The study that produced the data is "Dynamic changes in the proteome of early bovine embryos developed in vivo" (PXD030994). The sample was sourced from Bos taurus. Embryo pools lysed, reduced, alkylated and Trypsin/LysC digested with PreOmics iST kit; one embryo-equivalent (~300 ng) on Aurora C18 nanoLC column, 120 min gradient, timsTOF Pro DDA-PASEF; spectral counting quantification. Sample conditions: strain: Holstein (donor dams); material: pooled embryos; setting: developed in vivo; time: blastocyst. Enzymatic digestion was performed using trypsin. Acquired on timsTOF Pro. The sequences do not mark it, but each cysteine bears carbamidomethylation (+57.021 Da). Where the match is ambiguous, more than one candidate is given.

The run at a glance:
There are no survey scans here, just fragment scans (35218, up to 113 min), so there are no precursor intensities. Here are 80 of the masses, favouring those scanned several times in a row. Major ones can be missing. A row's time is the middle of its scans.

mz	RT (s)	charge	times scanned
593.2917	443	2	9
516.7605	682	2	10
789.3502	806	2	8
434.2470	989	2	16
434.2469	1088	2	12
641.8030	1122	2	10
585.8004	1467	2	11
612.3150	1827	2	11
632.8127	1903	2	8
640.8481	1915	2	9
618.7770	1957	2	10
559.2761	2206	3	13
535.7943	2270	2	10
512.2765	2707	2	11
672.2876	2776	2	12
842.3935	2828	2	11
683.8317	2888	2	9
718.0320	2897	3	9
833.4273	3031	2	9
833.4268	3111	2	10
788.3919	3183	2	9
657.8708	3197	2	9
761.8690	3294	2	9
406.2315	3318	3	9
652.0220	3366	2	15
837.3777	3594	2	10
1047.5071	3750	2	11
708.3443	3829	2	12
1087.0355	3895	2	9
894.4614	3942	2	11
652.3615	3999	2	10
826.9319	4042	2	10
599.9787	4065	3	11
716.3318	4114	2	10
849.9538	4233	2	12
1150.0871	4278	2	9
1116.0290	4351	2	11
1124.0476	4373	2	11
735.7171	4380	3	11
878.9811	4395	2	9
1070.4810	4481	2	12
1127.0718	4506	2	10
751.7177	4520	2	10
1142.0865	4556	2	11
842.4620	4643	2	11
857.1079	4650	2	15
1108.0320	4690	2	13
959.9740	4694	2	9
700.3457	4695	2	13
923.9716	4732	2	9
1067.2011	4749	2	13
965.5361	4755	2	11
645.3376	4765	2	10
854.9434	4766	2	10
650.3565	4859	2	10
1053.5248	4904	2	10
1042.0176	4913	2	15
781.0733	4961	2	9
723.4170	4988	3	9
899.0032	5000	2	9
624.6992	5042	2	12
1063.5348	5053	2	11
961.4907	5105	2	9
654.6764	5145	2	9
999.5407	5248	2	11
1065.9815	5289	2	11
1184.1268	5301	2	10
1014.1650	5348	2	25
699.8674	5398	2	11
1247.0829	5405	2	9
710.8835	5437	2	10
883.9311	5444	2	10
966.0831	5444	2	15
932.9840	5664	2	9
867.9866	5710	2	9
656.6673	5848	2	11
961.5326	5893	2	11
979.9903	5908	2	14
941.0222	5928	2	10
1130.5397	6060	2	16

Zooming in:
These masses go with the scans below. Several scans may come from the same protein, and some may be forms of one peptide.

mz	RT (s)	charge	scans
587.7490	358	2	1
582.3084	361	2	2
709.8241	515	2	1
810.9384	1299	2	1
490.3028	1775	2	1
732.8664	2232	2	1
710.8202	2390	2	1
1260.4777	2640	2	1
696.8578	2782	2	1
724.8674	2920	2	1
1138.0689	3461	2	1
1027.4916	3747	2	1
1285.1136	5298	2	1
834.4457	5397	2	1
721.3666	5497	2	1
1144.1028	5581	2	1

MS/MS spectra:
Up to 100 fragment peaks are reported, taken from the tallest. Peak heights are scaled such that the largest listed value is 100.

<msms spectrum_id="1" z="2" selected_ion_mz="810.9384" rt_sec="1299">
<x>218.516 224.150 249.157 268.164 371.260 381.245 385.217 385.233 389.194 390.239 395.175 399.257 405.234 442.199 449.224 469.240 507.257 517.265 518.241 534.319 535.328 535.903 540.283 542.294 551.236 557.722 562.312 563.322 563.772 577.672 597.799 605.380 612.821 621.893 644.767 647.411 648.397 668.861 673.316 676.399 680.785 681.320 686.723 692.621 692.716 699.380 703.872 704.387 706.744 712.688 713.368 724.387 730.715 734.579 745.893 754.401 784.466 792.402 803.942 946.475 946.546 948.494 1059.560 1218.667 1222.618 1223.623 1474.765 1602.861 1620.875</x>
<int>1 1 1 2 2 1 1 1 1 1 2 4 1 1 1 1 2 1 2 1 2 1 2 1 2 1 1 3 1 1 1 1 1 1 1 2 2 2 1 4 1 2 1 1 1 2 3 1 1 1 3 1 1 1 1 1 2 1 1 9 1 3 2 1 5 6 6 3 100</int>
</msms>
Candidate: ITAIYIHPATHQQK - confident, 99%
Protein: Fatty acid synthase (FASN, Q71SP7)
Peak labels: 1620.875: prec; 946.475: y8; 1474.765: b13; 1223.623: y10 M+1; 1222.618: y10; 399.257: b4; 703.872: y12^2; 1059.560: y9; 268.164: b3-H2O; 540.283: y4; 371.260: a4; 381.245: b4-H2O; 385.217: y3-H2O; 754.401: y13^2

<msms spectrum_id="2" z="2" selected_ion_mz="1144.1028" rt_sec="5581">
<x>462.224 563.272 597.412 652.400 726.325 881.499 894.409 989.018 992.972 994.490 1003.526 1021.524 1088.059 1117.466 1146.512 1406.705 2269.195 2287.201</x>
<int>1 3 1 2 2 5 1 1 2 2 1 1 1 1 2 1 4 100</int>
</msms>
Candidate: IPTLLNTQPLLELDYTATDR - possible, 60%
Protein: Fatty acid synthase (FASN, Q71SP7), if the peptide is right
Peak labels: 2287.201: prec; 881.499: b8; 563.272: y5; 652.400: b6; 726.325: y6; 1406.705: y12; 462.224: y4

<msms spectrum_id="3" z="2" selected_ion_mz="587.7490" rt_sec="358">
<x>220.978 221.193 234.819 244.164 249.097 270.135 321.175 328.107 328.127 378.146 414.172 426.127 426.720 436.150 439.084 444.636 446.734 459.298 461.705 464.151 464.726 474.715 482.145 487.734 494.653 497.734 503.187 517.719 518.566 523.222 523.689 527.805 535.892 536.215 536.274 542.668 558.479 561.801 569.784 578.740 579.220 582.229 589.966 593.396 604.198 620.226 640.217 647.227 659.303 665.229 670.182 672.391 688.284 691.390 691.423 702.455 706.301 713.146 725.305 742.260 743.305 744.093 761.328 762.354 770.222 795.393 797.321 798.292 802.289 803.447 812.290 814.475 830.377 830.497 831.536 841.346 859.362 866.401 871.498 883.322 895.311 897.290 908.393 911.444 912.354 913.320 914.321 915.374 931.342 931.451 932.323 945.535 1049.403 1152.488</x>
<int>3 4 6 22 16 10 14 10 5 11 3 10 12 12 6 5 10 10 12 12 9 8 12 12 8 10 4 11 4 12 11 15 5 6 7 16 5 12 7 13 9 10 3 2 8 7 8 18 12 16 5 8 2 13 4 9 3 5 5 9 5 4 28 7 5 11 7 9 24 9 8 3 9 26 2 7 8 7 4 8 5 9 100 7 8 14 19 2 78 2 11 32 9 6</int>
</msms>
Candidate: EHFGEESDPK - probable, 90%
Protein: Large ribosomal subunit protein mL38 (MRPL38, Q3ZBF3)
Peak labels: 908.393: y8; 931.342: b8; 761.328: y7; 244.164: y2; 249.097: b2-H2O; 913.320: b8-H2O; 578.740: prec-H2O^2; 523.222: y9^2; 582.229: b5-H2O; 798.292: b7-H2O; 743.305: y7-H2O; 414.172: b3

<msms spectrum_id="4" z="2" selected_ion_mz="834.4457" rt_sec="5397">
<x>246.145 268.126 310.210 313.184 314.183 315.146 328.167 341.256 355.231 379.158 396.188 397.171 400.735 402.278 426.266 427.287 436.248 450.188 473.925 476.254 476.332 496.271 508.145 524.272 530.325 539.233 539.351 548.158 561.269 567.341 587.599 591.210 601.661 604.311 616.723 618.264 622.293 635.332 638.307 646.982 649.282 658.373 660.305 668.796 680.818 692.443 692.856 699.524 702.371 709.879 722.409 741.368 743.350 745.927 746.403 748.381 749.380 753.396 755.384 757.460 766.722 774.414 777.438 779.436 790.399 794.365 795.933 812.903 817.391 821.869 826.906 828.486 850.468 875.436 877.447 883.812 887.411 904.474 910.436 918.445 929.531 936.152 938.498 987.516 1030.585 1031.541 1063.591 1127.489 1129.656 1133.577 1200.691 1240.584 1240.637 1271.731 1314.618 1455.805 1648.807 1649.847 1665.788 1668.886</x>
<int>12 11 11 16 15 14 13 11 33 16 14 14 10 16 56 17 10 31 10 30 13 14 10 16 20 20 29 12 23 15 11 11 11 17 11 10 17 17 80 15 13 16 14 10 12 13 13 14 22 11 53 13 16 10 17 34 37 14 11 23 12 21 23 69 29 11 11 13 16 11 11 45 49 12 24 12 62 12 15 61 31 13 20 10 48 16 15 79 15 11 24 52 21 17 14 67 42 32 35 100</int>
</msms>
Candidate: DPPSAAVTTAVQELLR - confident, 99%
Protein: SKI2 subunit of superkiller complex (SKIC2, A0ABI0P467)
Peak labels: 638.307: b7; 1455.805: y14; 1030.585: y9; 828.486: y7; 929.531: y8; 1200.691: y11; 757.460: y6; 530.325: y4; 1271.731: y12; 379.158: b4-H2O; 1129.656: y10; 397.171: b4

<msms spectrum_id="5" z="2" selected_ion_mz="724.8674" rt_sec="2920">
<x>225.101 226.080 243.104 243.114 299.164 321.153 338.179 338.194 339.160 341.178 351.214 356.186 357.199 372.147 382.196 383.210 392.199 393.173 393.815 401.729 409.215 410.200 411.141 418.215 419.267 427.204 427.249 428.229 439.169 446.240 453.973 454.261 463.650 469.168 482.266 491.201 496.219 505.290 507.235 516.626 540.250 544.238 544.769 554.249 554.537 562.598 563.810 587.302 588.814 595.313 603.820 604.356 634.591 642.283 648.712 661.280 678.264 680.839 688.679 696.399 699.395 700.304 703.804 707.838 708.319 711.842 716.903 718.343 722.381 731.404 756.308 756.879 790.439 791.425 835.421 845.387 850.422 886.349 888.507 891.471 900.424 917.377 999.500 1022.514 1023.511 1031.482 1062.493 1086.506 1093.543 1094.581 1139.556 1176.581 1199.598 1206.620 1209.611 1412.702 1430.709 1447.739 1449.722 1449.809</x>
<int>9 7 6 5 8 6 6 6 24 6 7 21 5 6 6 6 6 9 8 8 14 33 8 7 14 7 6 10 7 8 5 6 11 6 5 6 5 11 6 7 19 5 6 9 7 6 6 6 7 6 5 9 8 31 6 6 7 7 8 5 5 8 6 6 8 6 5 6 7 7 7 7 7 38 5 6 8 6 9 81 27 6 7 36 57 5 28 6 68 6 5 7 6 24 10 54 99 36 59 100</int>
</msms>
Candidate: QNLAMTGEVSLTGK - confident, 99%
Protein: Lon protease homolog, mitochondrial (LONP1, Q59HJ6)
Peak labels: 891.471: y9; 1093.543: y11; 1022.514: y10; 410.200: b4-NH3; 642.283: b6-NH3; 1206.620: y12; 339.160: b3-NH3; 356.186: b3; 540.250: b5-H2O; 409.215: b4-H2O; 505.290: y5; 604.356: y6; 225.101: b2-H2O; 446.240: y9^2; 790.439: y8; 226.080: b2-NH3; 845.387: b8; 338.179: b3-H2O; 595.313: y12-NH3^2; 243.104: b2; 603.820: y12^2; 1031.482: b10

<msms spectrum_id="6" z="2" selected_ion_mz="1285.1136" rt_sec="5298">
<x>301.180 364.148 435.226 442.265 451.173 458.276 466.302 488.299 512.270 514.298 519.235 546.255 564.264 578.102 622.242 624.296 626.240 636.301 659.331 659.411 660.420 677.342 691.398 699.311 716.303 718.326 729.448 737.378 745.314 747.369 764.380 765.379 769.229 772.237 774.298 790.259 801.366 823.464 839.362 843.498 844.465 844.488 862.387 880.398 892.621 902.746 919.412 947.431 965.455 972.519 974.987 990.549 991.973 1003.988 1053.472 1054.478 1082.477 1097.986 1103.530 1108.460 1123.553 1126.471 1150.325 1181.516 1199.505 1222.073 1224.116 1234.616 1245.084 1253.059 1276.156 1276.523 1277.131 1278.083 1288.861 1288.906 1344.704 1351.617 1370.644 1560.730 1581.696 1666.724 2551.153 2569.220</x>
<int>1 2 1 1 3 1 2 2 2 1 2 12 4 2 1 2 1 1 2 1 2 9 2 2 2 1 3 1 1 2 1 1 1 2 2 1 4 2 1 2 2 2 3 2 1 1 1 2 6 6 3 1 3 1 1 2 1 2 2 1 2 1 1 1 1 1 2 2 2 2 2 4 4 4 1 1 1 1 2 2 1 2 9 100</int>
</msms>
Candidate: TFDSIISSNCTEELENAGIEVLK - probable, 90%
Protein: Glutathione reductase (GSR, E1BKZ1)
Peak labels: 2569.220: prec; 546.255: b5-H2O; 677.342: b6; 965.455: b9; 972.519: y9; 564.264: b5; 729.448: y7; 843.498: y8; 1234.616: y22^2; 659.331: b6-H2O; 1103.530: y20^2; 947.431: b9-H2O; 488.299: y4; 364.148: b3; 764.380: b7; 1108.460: b10-NH3

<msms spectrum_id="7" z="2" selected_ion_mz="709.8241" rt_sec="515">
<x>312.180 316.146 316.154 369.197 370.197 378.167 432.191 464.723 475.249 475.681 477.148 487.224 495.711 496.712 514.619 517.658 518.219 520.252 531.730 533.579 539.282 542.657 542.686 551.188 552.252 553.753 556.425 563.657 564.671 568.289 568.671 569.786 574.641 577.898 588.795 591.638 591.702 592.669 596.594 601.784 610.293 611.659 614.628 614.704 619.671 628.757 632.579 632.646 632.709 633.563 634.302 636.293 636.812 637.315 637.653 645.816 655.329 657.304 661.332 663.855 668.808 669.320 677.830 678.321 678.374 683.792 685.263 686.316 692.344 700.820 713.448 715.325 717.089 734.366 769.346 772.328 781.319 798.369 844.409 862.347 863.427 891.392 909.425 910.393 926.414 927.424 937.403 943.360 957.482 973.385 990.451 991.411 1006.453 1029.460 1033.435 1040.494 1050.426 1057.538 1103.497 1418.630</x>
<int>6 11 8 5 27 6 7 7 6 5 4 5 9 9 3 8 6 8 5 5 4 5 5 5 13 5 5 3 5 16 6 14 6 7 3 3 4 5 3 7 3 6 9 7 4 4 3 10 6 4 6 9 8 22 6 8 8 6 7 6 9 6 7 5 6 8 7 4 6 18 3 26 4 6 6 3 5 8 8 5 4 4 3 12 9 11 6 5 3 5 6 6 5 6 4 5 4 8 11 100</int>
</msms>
Candidate: ESVLQM[Oxidation]M[Oxidation]QAGHR - confident, 99%
Protein: Lon protease homolog, mitochondrial (LONP1, Q59HJ6)
Peak labels: 1418.630: prec; 715.325: y6; 700.820: prec-H2O^2; 568.289: y5; 569.786: y10-CH4SO^2; 552.252: y9^2; 316.146: b3; 1103.497: y9; 495.711: y8^2; 926.414: y8-CH4SO; 636.293: y11-H2O^2; 520.252: y9-CH4SO^2; 601.784: y10^2; 312.180: y2; 973.385: y8-NH3; 369.197: y3; 1033.435: b9-NH3; 539.282: b5-H2O; 686.316: b6-H2O

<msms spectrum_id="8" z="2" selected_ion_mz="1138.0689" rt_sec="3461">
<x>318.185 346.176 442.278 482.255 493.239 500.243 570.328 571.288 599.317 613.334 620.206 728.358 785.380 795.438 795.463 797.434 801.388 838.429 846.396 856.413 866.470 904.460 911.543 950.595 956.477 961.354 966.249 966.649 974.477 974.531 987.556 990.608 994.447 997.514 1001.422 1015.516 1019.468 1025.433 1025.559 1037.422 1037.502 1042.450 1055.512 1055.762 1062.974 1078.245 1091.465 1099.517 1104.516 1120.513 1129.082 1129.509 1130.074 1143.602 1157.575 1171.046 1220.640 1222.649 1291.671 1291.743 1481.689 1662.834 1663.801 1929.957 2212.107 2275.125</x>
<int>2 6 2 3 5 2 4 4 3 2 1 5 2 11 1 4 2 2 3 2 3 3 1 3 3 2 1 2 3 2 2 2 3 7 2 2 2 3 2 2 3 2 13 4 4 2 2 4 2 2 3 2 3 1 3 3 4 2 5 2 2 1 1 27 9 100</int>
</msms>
Candidate: M[Oxidation]VVPGLDGAQAPQEAPQQGLPR - confident, 99%
Protein: Fatty acid synthase (FASN, Q71SP7)
Peak labels: 2275.125: prec; 1929.957: y19; 1055.512: b11; 795.438: y7; 346.176: b3; 728.358: b7; 1291.671: y12; 570.328: y5; 1220.640: y11; 1129.082: prec-H2O^2; 956.477: y19-H2O^2; 866.470: y8; 1037.502: b11-H2O; 785.380: b8; 500.243: b5; 613.334: b6; 318.185: a3; 442.278: y4; 856.413: b9; 1662.834: y16

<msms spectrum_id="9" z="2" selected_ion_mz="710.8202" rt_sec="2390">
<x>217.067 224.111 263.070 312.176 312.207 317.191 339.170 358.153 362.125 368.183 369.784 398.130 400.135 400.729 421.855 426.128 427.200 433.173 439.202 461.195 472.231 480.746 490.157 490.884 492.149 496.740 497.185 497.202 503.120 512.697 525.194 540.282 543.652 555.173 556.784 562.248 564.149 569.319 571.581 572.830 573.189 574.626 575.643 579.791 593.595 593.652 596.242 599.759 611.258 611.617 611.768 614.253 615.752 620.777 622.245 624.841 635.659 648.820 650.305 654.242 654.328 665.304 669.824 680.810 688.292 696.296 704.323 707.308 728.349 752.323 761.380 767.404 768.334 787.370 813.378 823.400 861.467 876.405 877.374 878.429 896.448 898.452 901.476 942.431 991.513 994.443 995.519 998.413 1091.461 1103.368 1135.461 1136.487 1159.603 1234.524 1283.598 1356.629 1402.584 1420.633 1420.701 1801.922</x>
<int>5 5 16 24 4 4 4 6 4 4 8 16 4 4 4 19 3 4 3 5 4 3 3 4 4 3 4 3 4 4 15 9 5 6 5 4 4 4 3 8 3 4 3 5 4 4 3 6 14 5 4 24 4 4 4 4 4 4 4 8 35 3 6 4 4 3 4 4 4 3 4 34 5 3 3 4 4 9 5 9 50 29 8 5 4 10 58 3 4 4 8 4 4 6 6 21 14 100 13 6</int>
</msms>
Candidate: M[Oxidation]DYVEINIDHR - confident, 99%
Protein: Vigilin (HDLBP, A0A3Q1NND0)
Peak labels: 1420.633: prec; 995.519: y8; 896.448: y7; 654.328: y5; 767.404: y6; 312.176: y2; 426.128: b3; 398.130: a3; 263.070: b2; 525.194: b4; 994.443: b8; 878.429: y7-H2O; 540.282: y4; 654.242: b5; 579.791: y9^2; 461.195: b4-CH4SO; 1091.461: b9-H2O; 427.200: y3; 497.202: a4

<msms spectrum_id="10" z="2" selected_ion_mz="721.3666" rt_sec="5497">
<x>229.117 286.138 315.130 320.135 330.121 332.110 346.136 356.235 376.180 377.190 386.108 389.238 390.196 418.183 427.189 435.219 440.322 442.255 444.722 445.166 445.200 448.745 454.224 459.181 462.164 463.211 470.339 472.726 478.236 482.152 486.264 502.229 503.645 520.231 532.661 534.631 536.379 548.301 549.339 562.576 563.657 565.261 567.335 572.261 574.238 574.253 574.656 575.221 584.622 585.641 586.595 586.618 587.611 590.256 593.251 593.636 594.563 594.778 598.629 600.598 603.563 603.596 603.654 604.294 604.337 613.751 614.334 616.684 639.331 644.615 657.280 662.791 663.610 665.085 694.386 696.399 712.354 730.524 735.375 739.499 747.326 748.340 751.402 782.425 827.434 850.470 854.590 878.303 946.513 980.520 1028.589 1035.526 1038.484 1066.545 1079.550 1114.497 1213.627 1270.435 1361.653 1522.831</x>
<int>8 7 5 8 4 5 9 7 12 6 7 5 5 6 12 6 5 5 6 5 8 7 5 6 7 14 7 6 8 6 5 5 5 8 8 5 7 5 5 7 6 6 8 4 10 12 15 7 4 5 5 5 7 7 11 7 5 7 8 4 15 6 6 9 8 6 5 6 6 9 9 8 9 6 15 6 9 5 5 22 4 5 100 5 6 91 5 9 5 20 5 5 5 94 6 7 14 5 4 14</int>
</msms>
Candidate: DIFSEVGSVVSFR - confident, 99%
Protein: a variant or close relative of Cleavage stimulation factor subunit 2 (CSTF2, Q8HXM1)
Peak labels: 751.402: y7; 1066.545: y10; 850.470: y8; 694.386: y6; 463.211: b4; 1213.627: y11; 574.253: b5-H2O; 376.180: b3; 712.354: prec-H2O^2; 445.200: b4-H2O; 229.117: b2; 286.138: int(EVG); 435.219: a4; 748.340: b7

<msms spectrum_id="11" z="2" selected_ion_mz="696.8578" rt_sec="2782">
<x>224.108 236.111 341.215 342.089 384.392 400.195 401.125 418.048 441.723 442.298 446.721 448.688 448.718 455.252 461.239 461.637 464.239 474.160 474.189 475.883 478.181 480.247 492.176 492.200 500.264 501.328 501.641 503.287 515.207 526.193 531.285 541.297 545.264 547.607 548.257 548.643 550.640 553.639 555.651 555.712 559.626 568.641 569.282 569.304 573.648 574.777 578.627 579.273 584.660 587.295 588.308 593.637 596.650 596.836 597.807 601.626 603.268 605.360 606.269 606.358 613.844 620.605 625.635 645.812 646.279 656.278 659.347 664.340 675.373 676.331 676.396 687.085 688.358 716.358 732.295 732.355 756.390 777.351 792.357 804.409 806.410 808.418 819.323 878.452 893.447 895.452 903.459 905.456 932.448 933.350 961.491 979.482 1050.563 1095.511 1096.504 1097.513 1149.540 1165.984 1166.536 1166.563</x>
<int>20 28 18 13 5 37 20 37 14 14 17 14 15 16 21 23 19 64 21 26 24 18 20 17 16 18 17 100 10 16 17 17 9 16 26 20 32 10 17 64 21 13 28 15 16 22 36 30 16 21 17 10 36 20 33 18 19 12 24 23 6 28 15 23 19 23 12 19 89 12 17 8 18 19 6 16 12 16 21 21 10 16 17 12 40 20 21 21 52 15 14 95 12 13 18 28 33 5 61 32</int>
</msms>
Candidate: LLADSSMATSLQR - confident, 99%
Protein: Solute carrier family 7 member 4 (SLC7A4, E1BCI3)
Peak labels: 503.287: y4; 675.373: y6; 1166.536: y11; 893.447: y8; 1149.540: y11-NH3; 569.282: b6-H2O; 548.257: y10^2; 574.777: y11-H2O^2; 587.295: b6; 688.358: prec-NH3^2; 500.264: b5; 1095.511: y10; 806.410: y7

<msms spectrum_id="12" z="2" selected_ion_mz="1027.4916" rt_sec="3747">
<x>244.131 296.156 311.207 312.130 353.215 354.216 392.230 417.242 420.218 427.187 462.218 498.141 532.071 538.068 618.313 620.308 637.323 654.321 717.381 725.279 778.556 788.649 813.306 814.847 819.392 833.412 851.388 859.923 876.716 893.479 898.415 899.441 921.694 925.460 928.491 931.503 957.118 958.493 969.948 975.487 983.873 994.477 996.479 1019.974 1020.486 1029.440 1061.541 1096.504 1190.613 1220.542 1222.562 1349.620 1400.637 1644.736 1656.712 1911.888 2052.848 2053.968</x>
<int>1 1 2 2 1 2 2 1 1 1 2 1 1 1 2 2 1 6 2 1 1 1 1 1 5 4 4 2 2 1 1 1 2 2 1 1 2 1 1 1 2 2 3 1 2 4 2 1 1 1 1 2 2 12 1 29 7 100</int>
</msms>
Candidate: AAPLGPM[Oxidation]PNEDIDVSNLER - confident, 99%
Protein: Large ribosomal subunit protein mL38 (MRPL38, Q3ZBF3)
Peak labels: 2053.968: prec; 1911.888: y17; 1644.736: y14; 654.321: b7; 851.388: y15^2; 1400.637: y12; 717.381: y6; 392.230: b5-H2O; 618.313: y5; 1222.562: b12; 417.242: y3; 353.215: b4

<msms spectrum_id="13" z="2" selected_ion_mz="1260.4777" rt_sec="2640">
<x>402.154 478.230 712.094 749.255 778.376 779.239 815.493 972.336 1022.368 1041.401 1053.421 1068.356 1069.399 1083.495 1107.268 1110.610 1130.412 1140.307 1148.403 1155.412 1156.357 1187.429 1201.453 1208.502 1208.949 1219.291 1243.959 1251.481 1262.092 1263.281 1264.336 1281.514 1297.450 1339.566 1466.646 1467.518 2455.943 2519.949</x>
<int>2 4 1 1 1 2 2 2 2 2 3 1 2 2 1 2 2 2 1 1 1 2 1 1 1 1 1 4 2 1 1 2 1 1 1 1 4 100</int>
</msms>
Candidate: NADM[Oxidation]SEDM[Oxidation]QQDAVDCATQAMEK - probable, 90%
Protein: Dynein light chain 2, cytoplasmic (DYNLL2, Q3MHR3)
Peak labels: 2519.949: prec; 478.230: y4; 1251.481: prec-H2O^2; 1053.421: y9; 779.239: b7; 778.376: y7; 1467.518: b13; 1466.646: y13; 1297.450: b11

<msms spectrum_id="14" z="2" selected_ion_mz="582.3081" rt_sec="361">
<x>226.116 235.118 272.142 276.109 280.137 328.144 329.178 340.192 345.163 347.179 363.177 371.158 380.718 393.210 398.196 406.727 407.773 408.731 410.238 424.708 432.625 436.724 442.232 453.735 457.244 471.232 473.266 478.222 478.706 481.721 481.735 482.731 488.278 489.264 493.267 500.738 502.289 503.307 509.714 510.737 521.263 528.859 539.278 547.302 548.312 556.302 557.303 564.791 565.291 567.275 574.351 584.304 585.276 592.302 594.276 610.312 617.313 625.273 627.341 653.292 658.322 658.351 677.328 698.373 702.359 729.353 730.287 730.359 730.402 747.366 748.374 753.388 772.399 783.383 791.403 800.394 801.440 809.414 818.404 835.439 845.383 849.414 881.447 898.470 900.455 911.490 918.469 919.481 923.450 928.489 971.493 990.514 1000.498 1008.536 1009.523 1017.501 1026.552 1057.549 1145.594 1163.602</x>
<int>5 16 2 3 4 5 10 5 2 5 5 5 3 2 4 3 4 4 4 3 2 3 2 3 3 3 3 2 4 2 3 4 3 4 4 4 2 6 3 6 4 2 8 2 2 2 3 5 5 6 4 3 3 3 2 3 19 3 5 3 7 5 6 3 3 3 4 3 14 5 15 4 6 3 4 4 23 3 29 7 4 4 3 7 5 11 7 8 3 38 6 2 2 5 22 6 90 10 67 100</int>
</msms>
Candidate: HPQALEAAQAK - confident, 99%
Protein: Fatty acid synthase (FASN, Q71SP7)
Peak labels: 1163.602: prec; 1026.552: y10; 818.404: b8; 801.440: y8; 1009.523: y10-NH3; 617.313: y6; 235.118: b2; 730.402: y7; 911.490: y9-H2O; 329.178: y3-NH3; 539.278: int(PQALE); 658.322: b6-H2O; 1017.501: b10; 363.177: b3; 747.366: b7; 1008.536: y10-H2O; 800.394: b8-H2O; 410.238: int(PQAL); 500.738: b10-NH3^2; 610.312: int(PQALEA); 730.359: b7-NH3; 488.278: y5; 729.353: b7-H2O; 345.163: b3-H2O; 1000.498: b10-NH3; 547.302: b5

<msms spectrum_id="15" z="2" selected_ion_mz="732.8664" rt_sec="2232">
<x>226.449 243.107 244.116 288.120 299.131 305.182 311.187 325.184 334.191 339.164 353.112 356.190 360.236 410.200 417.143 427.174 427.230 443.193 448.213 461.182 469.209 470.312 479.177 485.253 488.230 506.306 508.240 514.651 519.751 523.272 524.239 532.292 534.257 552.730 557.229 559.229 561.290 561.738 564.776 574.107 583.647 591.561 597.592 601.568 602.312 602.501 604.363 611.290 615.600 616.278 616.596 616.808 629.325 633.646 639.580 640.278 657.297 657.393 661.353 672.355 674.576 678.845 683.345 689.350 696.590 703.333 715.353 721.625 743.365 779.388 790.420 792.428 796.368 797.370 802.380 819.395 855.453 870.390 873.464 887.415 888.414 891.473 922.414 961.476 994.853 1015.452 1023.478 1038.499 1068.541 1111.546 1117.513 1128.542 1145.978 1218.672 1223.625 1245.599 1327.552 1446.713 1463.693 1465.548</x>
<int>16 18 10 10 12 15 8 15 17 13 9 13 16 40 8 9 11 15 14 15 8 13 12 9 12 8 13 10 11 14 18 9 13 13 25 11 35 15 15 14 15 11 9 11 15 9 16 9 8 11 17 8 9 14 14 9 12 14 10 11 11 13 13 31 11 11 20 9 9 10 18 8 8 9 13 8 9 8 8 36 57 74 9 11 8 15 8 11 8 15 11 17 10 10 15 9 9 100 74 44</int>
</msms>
Compared with scan 5, this peptide measures about 16.00 Da heavier. The peaks in common include that scan's b2, b3, y6, y8 and y9. Moved by the same mass: that scan's y10 to 1038.499.
Candidate: QNLAM[Oxidation]TGEVSLTGK - confident, 99%
Protein: Lon protease homolog, mitochondrial (LONP1, Q59HJ6)
Peak labels: 891.473: y9; 410.200: b4-NH3; 557.229: b5-NH3; 243.107: b2; 790.420: y8; 604.363: y6; 305.182: y3; 339.164: b3-NH3; 356.190: b3; 657.297: b6-H2O; 519.751: y10^2; 427.230: b4; 1038.499: y10; 797.370: b8-CH4SO; 873.464: y9-H2O

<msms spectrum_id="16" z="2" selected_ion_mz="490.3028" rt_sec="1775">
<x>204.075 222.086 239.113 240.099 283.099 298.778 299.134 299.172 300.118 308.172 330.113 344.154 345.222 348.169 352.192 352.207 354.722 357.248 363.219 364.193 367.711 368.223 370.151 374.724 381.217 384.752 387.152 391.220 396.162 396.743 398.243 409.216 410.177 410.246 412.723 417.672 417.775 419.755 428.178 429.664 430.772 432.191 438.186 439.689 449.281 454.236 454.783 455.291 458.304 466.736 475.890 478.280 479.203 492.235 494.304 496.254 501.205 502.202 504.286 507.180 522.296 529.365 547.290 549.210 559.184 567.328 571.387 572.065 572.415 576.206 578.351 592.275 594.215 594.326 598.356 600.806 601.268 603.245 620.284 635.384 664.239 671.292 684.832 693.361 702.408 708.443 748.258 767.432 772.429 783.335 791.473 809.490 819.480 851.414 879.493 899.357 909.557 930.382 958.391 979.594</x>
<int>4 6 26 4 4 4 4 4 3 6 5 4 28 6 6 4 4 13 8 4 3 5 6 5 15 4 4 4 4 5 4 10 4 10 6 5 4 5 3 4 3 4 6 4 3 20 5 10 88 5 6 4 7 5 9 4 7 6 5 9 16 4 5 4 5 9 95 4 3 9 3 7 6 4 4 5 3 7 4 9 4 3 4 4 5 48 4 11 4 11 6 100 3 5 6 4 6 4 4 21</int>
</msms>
Candidate: AVTHILGIR - confident, 99%
Protein: Fatty acid synthase (FASN, Q71SP7)
Peak labels: 809.490: y7; 571.387: y5; 458.304: y4; 708.443: y6; 345.222: y3; 239.113: int(TH); 979.594: prec; 522.296: b5; 381.217: a4; 409.216: b4; 635.384: b6; 494.304: a5; 352.192: int(THI); 791.473: y7-H2O; 504.286: b5-H2O; 454.783: y8^2; 354.722: y6^2

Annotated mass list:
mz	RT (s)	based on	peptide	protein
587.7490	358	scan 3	EHFGEESDPK	MRPL38
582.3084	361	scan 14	HPQALEAAQAK	FASN
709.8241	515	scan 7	ESVLQM[Oxidation]M[Oxidation]QAGHR	LONP1
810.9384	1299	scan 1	ITAIYIHPATHQQK	FASN
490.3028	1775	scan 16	AVTHILGIR	FASN
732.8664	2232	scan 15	QNLAM[Oxidation]TGEVSLTGK	LONP1
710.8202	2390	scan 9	M[Oxidation]DYVEINIDHR	HDLBP
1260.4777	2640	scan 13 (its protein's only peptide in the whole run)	NADM[Oxidation]SEDM[Oxidation]QQDAVDCATQAMEK	DYNLL2 (rests on one peptide)
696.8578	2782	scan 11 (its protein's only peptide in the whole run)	LLADSSMATSLQR	SLC7A4 (rests on one peptide)
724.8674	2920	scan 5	QNLAMTGEVSLTGK	LONP1
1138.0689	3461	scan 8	M[Oxidation]VVPGLDGAQAPQEAPQQGLPR	FASN
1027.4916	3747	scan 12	AAPLGPM[Oxidation]PNEDIDVSNLER	MRPL38
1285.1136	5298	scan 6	TFDSIISSNCTEELENAGIEVLK	GSR
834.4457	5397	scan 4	DPPSAAVTTAVQELLR	SKIC2
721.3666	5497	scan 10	DIFSEVGSVVSFR	a variant or close relative of CSTF2
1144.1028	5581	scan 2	IPTLLNTQPLLELDYTATDR (uncertain)	FASN, if the peptide is right

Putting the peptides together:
- Scans 1, 8, 14 and 16: 4 peptides of Fatty acid synthase (FASN, Q71SP7). These scans cover residues 1056-1069, 1163-1184, 1278-1288 and 2132-2140 of its 2513 residues. Scan 2 may belong here too.
- Scans 3 and 12: 2 peptides of Large ribosomal subunit protein mL38 (MRPL38, Q3ZBF3). These scans cover residues 29-47 and 76-85 of its 380 residues.
- Scans 5, 7 and 15: 2 peptides of Lon protease homolog, mitochondrial (LONP1, Q59HJ6). These scans cover residues 313-324 and 877-890 of its 961 residues.